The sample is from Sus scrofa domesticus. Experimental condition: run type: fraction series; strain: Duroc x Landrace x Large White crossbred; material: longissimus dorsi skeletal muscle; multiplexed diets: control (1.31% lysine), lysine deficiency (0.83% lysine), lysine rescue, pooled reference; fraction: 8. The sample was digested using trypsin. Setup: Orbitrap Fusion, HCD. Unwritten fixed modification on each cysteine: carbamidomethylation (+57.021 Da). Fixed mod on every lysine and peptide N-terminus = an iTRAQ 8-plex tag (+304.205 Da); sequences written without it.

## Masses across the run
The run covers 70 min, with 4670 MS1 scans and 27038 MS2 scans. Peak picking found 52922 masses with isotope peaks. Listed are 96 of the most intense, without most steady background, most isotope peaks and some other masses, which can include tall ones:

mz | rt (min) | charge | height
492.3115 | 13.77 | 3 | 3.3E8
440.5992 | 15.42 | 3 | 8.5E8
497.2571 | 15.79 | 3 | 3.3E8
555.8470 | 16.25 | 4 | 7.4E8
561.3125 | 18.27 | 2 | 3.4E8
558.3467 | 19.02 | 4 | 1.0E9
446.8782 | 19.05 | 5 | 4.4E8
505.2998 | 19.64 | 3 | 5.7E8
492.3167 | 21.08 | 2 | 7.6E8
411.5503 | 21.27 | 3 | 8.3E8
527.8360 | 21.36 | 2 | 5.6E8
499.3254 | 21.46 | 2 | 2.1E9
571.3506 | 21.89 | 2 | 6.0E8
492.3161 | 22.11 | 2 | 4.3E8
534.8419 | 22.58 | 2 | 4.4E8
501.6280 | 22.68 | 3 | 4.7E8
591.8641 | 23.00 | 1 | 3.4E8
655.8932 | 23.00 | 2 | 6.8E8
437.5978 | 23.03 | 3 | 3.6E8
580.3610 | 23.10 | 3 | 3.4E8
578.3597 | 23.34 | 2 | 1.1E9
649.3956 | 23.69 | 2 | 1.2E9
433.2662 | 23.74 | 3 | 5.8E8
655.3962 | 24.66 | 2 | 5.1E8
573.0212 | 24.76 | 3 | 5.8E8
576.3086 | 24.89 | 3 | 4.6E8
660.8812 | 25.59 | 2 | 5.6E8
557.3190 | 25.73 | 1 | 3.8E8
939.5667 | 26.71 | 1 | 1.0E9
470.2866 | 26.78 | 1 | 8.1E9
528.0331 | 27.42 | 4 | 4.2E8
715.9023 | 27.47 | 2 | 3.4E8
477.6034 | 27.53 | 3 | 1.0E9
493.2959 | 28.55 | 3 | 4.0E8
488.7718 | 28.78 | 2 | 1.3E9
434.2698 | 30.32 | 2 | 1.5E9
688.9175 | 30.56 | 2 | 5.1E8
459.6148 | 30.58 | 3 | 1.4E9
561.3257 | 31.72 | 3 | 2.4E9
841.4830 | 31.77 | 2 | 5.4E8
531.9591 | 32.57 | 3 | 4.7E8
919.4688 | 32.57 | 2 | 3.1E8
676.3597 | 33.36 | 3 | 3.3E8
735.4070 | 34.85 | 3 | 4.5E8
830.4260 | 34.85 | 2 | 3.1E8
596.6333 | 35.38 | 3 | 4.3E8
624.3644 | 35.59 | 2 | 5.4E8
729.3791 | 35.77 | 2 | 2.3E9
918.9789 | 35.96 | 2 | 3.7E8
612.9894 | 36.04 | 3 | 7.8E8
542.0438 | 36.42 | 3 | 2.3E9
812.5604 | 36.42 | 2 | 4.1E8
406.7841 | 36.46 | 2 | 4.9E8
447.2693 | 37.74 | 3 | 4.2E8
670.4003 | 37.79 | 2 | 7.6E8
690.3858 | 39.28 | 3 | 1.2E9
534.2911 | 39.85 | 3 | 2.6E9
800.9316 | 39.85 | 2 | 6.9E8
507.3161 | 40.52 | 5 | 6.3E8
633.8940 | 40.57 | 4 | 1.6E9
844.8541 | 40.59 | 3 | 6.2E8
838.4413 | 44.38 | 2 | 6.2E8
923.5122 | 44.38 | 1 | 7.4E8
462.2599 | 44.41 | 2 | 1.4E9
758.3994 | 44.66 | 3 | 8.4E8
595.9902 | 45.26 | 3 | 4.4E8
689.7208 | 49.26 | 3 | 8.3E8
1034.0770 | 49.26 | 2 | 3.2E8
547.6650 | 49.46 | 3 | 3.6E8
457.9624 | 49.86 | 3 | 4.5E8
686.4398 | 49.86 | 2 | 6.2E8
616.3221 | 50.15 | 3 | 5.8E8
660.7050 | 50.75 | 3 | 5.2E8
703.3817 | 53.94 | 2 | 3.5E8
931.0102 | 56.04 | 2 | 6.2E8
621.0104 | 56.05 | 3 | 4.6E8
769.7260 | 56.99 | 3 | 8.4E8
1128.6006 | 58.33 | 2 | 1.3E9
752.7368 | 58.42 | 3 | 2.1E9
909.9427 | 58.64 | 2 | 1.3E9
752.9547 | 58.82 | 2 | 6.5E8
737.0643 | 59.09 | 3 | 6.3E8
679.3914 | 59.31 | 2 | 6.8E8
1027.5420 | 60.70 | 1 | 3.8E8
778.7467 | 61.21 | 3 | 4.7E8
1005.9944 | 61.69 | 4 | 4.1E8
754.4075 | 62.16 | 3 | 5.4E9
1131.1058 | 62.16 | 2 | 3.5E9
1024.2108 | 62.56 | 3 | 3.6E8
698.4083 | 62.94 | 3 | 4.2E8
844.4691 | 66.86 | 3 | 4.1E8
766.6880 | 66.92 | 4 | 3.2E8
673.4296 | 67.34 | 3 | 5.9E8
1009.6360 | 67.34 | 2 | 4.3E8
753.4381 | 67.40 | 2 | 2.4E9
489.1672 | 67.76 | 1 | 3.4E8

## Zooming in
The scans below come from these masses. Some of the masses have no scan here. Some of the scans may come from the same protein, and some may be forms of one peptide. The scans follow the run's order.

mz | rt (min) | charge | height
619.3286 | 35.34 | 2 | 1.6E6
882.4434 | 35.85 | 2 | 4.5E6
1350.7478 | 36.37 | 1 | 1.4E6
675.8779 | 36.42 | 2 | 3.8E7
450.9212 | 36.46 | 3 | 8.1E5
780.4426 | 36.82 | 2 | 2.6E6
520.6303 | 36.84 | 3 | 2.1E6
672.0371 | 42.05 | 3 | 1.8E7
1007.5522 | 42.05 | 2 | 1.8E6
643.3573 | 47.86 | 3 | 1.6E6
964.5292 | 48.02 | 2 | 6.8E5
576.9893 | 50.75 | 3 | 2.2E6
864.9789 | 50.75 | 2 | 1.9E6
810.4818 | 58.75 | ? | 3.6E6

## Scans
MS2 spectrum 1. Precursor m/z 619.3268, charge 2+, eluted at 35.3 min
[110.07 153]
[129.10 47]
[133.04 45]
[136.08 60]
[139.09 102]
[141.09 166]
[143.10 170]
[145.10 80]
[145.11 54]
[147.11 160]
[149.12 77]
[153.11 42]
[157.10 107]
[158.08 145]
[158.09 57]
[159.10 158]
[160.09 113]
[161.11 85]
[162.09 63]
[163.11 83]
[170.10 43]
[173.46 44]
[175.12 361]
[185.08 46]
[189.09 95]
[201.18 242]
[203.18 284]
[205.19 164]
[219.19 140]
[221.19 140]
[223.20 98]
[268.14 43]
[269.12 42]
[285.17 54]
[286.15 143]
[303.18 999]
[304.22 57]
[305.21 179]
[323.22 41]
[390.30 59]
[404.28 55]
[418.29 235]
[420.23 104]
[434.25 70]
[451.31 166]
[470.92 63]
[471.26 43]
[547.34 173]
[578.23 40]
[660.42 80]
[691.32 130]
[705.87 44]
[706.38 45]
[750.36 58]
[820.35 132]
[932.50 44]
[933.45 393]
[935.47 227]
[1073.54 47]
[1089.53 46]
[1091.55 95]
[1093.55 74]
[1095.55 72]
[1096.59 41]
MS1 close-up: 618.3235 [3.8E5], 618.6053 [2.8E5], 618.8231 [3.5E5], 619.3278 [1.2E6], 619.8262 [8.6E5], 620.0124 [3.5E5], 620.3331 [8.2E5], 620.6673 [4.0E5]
Peaks accounted for: [(175.12, "y1"), (303.18, "y2"), (578.23, "y4"), (691.32, "y5"), (820.35, "y6"), (418.29, "b1"), (547.34, "b2"), (660.42, "b3"), (935.47, "b5"), (158.09, "y1-NH3"), (285.17, "y2-H2O"), (286.15, "y2-NH3"), (390.30, "a1"), (133.04, "immonium C(cam)"), (305.21, "whole tag")]
Top candidate: LELCDQR (high, 95%)
From: Ubiquinol-cytochrome c reductase hinge protein (UQCRH, A0A4X1WAN4)

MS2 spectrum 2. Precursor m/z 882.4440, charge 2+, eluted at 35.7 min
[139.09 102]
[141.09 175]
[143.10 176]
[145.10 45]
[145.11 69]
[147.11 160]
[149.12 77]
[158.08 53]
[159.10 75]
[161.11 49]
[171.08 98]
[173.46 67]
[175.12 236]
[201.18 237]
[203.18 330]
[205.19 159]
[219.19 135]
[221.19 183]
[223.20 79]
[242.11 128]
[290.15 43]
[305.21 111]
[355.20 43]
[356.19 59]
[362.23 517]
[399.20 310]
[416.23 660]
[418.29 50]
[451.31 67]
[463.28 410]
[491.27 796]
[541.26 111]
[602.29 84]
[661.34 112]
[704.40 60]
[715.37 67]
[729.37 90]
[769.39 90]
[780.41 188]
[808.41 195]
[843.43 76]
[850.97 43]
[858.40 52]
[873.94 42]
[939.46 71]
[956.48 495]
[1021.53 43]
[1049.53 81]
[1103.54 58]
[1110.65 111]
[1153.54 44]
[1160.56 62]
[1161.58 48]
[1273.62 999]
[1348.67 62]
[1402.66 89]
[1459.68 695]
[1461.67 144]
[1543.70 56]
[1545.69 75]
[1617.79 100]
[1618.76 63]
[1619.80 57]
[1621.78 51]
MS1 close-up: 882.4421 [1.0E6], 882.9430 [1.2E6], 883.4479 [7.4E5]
Peaks accounted for: [(175.12, "y1"), (416.23, "y4"), (602.29, "y6"), (715.37, "y7"), (843.43, "y9"), (956.48, "y10"), (1103.54, "y11"), (1160.56, "y12"), (1273.62, "y13"), (1402.66, "y14"), (362.23, "b1"), (491.27, "b2"), (661.34, "b4"), (808.41, "b5"), (1049.53, "b8"), (1348.67, "b11"), (399.20, "y4-NH3"), (769.39, "y8-NH3"), (939.46, "y10-NH3"), (463.28, "a2"), (780.41, "a5"), (1021.53, "a8"), (873.94, "parent-NH3²⁺"), (171.08, "internal-P(ox)G"), (242.11, "internal-P(ox)GA"), (355.20, "internal-P(ox)GAL"), (541.26, "internal-P(ox)GALGE")]
Top candidate: GEP(ox)GFP(ox)GALGEP(ox)GAR (moderate, 75%)
From: Collagen type IV alpha 2 chain (COL4A2, A0A8D0V5T4), if the peptide is right

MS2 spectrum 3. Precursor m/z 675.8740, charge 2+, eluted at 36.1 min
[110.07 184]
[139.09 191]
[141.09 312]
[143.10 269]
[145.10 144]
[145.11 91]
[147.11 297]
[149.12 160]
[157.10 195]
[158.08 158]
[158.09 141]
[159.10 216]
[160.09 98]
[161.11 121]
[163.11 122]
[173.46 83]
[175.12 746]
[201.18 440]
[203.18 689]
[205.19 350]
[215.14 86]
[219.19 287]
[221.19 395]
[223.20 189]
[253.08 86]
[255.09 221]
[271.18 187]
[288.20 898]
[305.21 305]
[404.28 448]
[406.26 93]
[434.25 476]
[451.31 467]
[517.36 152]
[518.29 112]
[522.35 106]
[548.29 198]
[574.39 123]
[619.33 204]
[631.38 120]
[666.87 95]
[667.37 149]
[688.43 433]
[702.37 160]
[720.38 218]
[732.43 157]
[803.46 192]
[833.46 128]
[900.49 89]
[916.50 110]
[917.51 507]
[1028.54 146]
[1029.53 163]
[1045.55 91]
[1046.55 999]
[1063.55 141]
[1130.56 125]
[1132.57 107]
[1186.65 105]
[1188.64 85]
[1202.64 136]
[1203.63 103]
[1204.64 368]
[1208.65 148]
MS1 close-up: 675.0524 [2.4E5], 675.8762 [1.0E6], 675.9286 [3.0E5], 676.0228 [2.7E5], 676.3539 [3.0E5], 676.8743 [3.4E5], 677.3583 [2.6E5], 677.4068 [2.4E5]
Peaks accounted for: [(175.12, "y1"), (288.20, "y2"), (518.29, "y4"), (631.38, "y5"), (732.43, "y6"), (803.46, "y7"), (917.51, "y8"), (434.25, "b1"), (548.29, "b2"), (619.33, "b3"), (720.38, "b4"), (833.46, "b5"), (1063.55, "b7"), (158.09, "y1-NH3"), (271.18, "y2-NH3"), (900.49, "y8-NH3"), (702.37, "b4-H2O"), (916.50, "b6-H2O"), (1045.55, "b7-H2O"), (1046.55, "b7-NH3"), (406.26, "a1"), (666.87, "parent-H2O²⁺"), (667.37, "parent-NH3²⁺"), (215.14, "internal-TL")]
Top candidate: ENATLTELR (very high, 99%)
From: Tropomodulin 4 (TMOD4, A0A286ZL64)

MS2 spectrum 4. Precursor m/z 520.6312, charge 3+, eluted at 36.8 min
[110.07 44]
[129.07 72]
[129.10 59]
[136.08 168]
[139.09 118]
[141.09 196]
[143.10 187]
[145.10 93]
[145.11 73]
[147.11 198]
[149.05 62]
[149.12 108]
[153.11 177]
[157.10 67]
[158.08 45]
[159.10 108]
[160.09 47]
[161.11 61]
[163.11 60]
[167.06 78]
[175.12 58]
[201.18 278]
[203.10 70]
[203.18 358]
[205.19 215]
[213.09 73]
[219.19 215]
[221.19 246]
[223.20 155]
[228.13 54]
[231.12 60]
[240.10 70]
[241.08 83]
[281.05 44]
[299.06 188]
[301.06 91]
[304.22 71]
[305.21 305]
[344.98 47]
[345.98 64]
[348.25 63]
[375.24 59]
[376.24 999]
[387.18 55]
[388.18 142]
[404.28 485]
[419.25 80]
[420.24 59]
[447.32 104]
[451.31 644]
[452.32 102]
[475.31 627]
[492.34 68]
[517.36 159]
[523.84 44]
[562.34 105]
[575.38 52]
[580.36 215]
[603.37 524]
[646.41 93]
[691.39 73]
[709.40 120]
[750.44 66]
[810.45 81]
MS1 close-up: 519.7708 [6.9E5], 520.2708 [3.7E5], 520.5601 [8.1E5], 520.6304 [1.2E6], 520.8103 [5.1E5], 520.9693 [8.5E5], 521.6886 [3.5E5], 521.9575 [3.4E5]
Peaks accounted for: [(451.31, "y1"), (580.36, "y2"), (709.40, "y3"), (810.45, "y4"), (376.24, "b1"), (475.31, "b2"), (603.37, "b3"), (750.44, "b4"), (562.34, "y2-H2O"), (691.39, "y3-H2O"), (348.25, "a1"), (447.32, "a2"), (575.38, "a3"), (305.21, "whole tag")]
Top candidate: AVQFTEEK (very high, 99%)
From: SH3 domain containing GRB2 like, endophilin B2 (SH3GLB2, A0A4X1TIE6)

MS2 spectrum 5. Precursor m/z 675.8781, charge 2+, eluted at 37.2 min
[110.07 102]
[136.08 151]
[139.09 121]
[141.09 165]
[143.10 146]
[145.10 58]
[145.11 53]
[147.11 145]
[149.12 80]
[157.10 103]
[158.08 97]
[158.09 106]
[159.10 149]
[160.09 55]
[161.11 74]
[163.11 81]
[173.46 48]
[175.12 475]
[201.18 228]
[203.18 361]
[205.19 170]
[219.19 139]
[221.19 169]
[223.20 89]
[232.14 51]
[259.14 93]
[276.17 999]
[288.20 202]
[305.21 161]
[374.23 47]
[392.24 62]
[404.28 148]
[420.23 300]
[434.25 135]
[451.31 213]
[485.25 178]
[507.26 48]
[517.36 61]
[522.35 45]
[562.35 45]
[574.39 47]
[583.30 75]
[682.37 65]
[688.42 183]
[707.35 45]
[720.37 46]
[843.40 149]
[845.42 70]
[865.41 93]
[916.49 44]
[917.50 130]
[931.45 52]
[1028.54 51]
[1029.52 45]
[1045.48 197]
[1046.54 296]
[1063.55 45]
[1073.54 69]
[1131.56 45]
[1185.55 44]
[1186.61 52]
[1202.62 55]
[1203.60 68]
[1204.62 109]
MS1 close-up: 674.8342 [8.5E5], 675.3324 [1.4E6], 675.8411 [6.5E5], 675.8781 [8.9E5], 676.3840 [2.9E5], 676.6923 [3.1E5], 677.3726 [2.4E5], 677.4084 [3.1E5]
Same precursor as scan 3. The peaks in common include that scan's b1, b4, b7, y1, y2 and y8.
Peaks accounted for: [(175.12, "y1"), (288.20, "y2"), (917.50, "y8"), (434.25, "b1"), (720.37, "b4"), (1063.55, "b7"), (158.09, "y1-NH3"), (916.49, "b6-H2O"), (1046.54, "b7-NH3")]
Top candidate: ENATLTELR (very high, 99%)
From: Tropomodulin 4 (TMOD4, A0A286ZL64)

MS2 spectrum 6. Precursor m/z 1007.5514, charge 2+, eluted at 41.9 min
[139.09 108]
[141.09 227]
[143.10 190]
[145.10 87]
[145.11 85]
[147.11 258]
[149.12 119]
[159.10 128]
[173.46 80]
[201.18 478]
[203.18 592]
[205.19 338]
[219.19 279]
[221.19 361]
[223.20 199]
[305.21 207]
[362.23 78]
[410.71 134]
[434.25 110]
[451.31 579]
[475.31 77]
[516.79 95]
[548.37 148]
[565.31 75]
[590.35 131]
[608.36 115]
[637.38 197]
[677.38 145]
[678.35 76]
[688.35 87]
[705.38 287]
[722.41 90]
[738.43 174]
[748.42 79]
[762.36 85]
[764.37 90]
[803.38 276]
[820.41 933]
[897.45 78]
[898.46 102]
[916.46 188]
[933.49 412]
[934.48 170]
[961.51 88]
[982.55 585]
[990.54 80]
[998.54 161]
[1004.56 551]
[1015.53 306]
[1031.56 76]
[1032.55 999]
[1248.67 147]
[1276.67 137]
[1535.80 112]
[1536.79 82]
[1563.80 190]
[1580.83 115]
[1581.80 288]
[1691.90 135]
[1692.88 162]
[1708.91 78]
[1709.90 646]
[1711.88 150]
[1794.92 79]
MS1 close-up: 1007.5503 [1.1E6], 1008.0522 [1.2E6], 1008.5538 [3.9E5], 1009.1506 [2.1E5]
Peaks accounted for: [(451.31, "y1"), (637.38, "y3"), (738.43, "y4"), (982.55, "y6"), (434.25, "b1"), (590.35, "b2"), (705.38, "b3"), (820.41, "b4"), (933.49, "b5"), (1032.55, "b6"), (516.79, "b6²⁺"), (565.31, "b7²⁺"), (1276.67, "b8"), (1563.80, "b11"), (688.35, "b3-NH3"), (803.38, "b4-NH3"), (916.46, "b5-NH3"), (1015.53, "b6-NH3"), (677.38, "a3"), (1004.56, "a6"), (1535.80, "a11"), (998.54, "parent-H2O²⁺")]
Top candidate: ERDDLVPFTGEK (very high, 99%)
From: Tropomodulin 4 (TMOD4, A0A286ZL64)

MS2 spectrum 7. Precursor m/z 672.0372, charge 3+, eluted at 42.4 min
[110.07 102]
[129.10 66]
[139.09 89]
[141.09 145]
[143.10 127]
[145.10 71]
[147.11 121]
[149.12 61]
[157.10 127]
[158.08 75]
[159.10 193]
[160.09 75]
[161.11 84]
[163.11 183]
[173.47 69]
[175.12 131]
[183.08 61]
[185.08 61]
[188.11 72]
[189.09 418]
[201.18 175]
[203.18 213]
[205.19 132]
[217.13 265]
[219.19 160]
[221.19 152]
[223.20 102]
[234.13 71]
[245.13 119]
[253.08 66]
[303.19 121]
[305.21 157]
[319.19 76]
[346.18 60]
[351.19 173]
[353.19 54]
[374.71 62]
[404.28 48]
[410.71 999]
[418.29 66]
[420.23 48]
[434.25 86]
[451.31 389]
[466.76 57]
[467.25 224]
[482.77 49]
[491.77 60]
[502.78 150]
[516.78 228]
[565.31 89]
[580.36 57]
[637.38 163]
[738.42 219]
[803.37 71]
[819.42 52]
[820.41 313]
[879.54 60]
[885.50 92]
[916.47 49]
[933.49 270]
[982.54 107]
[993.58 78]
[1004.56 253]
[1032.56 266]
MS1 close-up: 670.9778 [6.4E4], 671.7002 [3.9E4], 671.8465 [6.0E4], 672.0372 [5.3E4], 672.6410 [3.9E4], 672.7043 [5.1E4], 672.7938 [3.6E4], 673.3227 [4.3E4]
The same neutral mass as scan 6, in a different charge state and at about the same time. Shared peaks include that scan's b5, b6, b6²⁺, b7²⁺, y1, y3, y4 and y6.
Peaks accounted for: [(451.31, "y1"), (580.36, "y2"), (637.38, "y3"), (738.42, "y4"), (885.50, "y5"), (982.54, "y6"), (491.77, "y6²⁺"), (434.25, "b1"), (353.19, "b3²⁺"), (820.41, "b4"), (410.71, "b4²⁺"), (933.49, "b5"), (467.25, "b5²⁺"), (1032.56, "b6"), (516.78, "b6²⁺"), (565.31, "b7²⁺"), (482.77, "y6-H2O²⁺"), (803.37, "b4-NH3"), (1004.56, "a6"), (217.13, "internal-PF-CO"), (245.13, "internal-PF")]
Top candidate: ERDDLVPFTGEK (very high, 99%)
From: Tropomodulin 4 (TMOD4, A0A286ZL64)

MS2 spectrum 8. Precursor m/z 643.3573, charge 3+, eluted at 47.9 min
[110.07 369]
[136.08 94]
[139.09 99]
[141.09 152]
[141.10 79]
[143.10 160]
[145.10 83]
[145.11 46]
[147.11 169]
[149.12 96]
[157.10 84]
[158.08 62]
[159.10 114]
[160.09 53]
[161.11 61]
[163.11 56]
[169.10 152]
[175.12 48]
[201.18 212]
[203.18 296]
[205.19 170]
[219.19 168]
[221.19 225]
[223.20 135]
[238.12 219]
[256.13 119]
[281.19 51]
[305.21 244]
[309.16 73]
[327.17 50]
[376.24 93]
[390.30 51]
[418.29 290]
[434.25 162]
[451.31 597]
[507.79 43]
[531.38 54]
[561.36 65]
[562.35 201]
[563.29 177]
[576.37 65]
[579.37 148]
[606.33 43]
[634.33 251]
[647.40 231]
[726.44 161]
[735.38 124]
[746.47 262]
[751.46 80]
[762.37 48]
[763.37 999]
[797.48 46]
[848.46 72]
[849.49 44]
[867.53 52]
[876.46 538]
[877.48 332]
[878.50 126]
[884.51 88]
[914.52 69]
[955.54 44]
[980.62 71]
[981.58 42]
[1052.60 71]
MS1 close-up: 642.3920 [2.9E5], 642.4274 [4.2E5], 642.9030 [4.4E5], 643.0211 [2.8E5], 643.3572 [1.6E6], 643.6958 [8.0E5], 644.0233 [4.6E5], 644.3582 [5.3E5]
Peaks accounted for: [(451.31, "y1"), (579.37, "y2"), (726.44, "y3"), (797.48, "y4"), (884.51, "y5"), (955.54, "y6"), (1052.60, "y7"), (434.25, "b1"), (563.29, "b2"), (634.33, "b3"), (763.37, "b4"), (876.46, "b5"), (561.36, "y2-H2O"), (562.35, "y2-NH3"), (606.33, "a3"), (735.38, "a4"), (848.46, "a5"), (238.12, "internal-PAS-H2O"), (256.13, "internal-PAS"), (327.17, "internal-PASA")]
Top candidate: EEAEIPASAFQK (very high, 99%)
From: Caveolae associated protein 3 (CAVIN3, A0A4X1SF55)

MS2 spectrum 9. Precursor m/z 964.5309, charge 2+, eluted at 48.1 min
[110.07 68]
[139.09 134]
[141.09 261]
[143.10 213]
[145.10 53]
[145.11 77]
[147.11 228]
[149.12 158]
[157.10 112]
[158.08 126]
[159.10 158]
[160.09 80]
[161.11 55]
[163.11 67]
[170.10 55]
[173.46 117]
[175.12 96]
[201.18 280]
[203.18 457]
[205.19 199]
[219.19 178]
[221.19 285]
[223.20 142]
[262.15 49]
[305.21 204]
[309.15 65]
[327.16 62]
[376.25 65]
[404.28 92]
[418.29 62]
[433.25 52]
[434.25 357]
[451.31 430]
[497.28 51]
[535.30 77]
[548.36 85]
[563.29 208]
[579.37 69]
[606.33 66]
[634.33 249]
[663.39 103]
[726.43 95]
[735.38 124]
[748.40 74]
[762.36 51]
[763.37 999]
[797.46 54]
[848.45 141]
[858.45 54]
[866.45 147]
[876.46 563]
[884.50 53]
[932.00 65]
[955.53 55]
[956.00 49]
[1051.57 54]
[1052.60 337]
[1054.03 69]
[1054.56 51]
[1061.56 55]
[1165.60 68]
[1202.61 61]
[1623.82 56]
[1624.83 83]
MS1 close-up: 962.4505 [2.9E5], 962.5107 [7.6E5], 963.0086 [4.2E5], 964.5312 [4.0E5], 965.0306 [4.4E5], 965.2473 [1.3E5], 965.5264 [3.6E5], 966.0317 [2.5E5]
The same neutral mass as scan 8, in a different charge state and at about the same time. Shared peaks include that scan's b3, b4, b5, y1, y2, y3, y5 and y7.
Peaks accounted for: [(451.31, "y1"), (579.37, "y2"), (726.43, "y3"), (797.46, "y4"), (884.50, "y5"), (1052.60, "y7"), (434.25, "b1"), (563.29, "b2"), (634.33, "b3"), (763.37, "b4"), (876.46, "b5"), (1202.61, "b9"), (858.45, "b5-H2O"), (535.30, "a2"), (606.33, "a3"), (735.38, "a4"), (955.53, "parent-H2O²⁺"), (956.00, "parent-NH3²⁺"), (327.16, "internal-PASA")]
Top candidate: EEAEIPASAFQK (very high, 99%)
From: Caveolae associated protein 3 (CAVIN3, A0A4X1SF55)

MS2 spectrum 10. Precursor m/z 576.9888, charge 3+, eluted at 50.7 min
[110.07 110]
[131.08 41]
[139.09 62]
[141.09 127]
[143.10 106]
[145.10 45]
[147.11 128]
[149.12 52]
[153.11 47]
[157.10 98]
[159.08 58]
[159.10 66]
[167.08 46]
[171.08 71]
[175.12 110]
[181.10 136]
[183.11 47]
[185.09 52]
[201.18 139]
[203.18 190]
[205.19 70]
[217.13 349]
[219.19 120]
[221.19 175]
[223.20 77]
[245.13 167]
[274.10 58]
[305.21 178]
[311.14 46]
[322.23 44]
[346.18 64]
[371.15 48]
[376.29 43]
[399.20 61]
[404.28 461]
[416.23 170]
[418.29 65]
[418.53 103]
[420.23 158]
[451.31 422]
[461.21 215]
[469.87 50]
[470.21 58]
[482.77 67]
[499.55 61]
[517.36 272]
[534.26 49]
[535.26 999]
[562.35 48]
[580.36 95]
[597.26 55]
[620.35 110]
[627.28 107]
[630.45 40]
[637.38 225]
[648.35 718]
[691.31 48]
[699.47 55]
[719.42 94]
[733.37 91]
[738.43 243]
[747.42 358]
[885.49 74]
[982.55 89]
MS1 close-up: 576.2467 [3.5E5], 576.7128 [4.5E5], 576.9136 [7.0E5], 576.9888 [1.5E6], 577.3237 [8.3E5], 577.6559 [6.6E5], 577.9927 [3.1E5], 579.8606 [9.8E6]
Relative to scan 6, this peptide measures about 285.14 Da lighter. Recurring here: scan 6's y1, y3, y4 and y6. Shifted by that mass: scan 6's b3 to 420.23 (b1 here), b4 to 535.26 (b2 here), b5 to 648.35 (b3 here), b6 to 747.42 (b4 here).
Peaks accounted for: [(451.31, "y1"), (580.36, "y2"), (637.38, "y3"), (738.43, "y4"), (885.49, "y5"), (982.55, "y6"), (420.23, "b1"), (535.26, "b2"), (648.35, "b3"), (747.42, "b4"), (482.77, "y6-H2O²⁺"), (719.42, "a4"), (131.08, "internal-TG-CO"), (159.08, "internal-TG"), (217.13, "internal-PF-CO"), (245.13, "internal-PF")]
Top candidate: DDLVPFTGEK (very high, 99%)
From: Tropomodulin 4 (TMOD4, A0A286ZL64)

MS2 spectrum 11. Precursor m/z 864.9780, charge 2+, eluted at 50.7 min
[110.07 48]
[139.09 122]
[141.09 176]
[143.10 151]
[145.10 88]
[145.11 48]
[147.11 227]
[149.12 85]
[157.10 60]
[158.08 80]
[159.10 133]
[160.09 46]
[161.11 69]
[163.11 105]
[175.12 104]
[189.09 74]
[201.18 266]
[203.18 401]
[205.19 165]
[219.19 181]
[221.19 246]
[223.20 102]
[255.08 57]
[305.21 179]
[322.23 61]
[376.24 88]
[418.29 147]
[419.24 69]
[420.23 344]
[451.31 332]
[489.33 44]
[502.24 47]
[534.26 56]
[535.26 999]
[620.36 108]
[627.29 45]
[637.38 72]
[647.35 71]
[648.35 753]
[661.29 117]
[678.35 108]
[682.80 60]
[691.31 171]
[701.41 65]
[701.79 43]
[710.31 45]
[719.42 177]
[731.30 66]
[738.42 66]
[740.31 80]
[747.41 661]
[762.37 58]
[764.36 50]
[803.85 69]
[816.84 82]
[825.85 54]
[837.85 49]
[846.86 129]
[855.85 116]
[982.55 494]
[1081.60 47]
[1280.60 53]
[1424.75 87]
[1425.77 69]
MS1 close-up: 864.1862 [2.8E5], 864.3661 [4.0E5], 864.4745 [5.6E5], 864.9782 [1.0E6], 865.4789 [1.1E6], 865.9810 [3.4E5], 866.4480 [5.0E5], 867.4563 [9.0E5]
Same neutral mass as scan 10, in a different charge state and at about the same time. Shared peaks include scan 10's b1, b2, b3, b4, y1, y3, y4 and y6.
Peaks accounted for: [(451.31, "y1"), (637.38, "y3"), (738.42, "y4"), (982.55, "y6"), (1081.60, "y7"), (420.23, "b1"), (535.26, "b2"), (648.35, "b3"), (747.41, "b4"), (620.36, "a3")]
Top candidate: DDLVPFTGEK (very high, 99%)
From: Tropomodulin 4 (TMOD4, A0A286ZL64)

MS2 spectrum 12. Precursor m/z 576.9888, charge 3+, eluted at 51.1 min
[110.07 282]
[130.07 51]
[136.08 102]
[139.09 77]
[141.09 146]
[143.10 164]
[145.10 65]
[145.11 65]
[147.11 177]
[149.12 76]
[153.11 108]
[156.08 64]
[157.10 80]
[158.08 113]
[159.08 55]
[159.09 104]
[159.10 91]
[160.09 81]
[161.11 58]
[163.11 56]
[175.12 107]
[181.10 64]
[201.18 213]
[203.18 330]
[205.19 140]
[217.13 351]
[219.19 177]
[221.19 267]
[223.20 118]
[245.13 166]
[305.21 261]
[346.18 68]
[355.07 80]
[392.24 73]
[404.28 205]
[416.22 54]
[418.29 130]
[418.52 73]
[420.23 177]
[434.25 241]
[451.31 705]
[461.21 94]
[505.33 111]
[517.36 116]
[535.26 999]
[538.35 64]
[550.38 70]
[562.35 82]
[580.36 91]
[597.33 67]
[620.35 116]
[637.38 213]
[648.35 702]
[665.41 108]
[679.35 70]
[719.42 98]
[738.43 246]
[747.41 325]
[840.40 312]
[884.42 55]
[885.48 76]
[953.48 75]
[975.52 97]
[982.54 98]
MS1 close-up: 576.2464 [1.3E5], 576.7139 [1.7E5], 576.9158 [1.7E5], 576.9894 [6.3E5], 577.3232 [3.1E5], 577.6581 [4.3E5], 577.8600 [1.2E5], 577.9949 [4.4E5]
Same precursor as scan 10 and at about the same time. Shared peaks include scan 10's b3, b4, y1, y2, y3, y4, y5 and y6.
Peaks accounted for: [(451.31, "y1"), (580.36, "y2"), (637.38, "y3"), (738.43, "y4"), (885.48, "y5"), (982.54, "y6"), (420.23, "b1"), (535.26, "b2"), (648.35, "b3"), (747.41, "b4"), (562.35, "y2-H2O"), (434.25, "y5-H2O²⁺"), (392.24, "a1"), (620.35, "a3"), (719.42, "a4"), (159.08, "internal-TG"), (217.13, "internal-PF-CO"), (245.13, "internal-PF"), (346.18, "internal-PFT")]
Top candidate: DDLVPFTGEK (very high, 99%)
From: Tropomodulin 4 (TMOD4, A0A286ZL64)

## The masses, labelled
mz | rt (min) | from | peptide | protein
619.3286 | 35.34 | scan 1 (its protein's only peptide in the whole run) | LELCDQR | UQCRH (rests on one peptide)
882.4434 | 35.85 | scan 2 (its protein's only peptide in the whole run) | GEP(ox)GFP(ox)GALGEP(ox)GAR (uncertain) | COL4A2, if the peptide is right (rests on one peptide)
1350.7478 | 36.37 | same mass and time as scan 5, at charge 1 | ENATLTELR | TMOD4
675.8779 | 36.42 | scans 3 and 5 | ENATLTELR | TMOD4
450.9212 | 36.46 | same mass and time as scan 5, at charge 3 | ENATLTELR | TMOD4
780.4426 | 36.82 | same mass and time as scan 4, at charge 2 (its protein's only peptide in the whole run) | AVQFTEEK | SH3GLB2 (rests on one peptide)
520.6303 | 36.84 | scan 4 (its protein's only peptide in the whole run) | AVQFTEEK | SH3GLB2 (rests on one peptide)
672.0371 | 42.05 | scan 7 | ERDDLVPFTGEK | TMOD4
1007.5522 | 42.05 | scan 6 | ERDDLVPFTGEK | TMOD4
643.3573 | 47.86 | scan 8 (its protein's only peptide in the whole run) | EEAEIPASAFQK | CAVIN3 (rests on one peptide)
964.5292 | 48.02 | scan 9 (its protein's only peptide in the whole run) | EEAEIPASAFQK | CAVIN3 (rests on one peptide)
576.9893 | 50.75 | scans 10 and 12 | DDLVPFTGEK | TMOD4
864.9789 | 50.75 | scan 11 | DDLVPFTGEK | TMOD4
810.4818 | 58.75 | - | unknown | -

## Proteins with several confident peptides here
- Scans 3, 5, 6, 7, 10, 11 and 12: 3 peptides of Tropomodulin 4 (TMOD4, A0A286ZL64). These scans cover residues 81-92 and 278-286 of its 345 residues.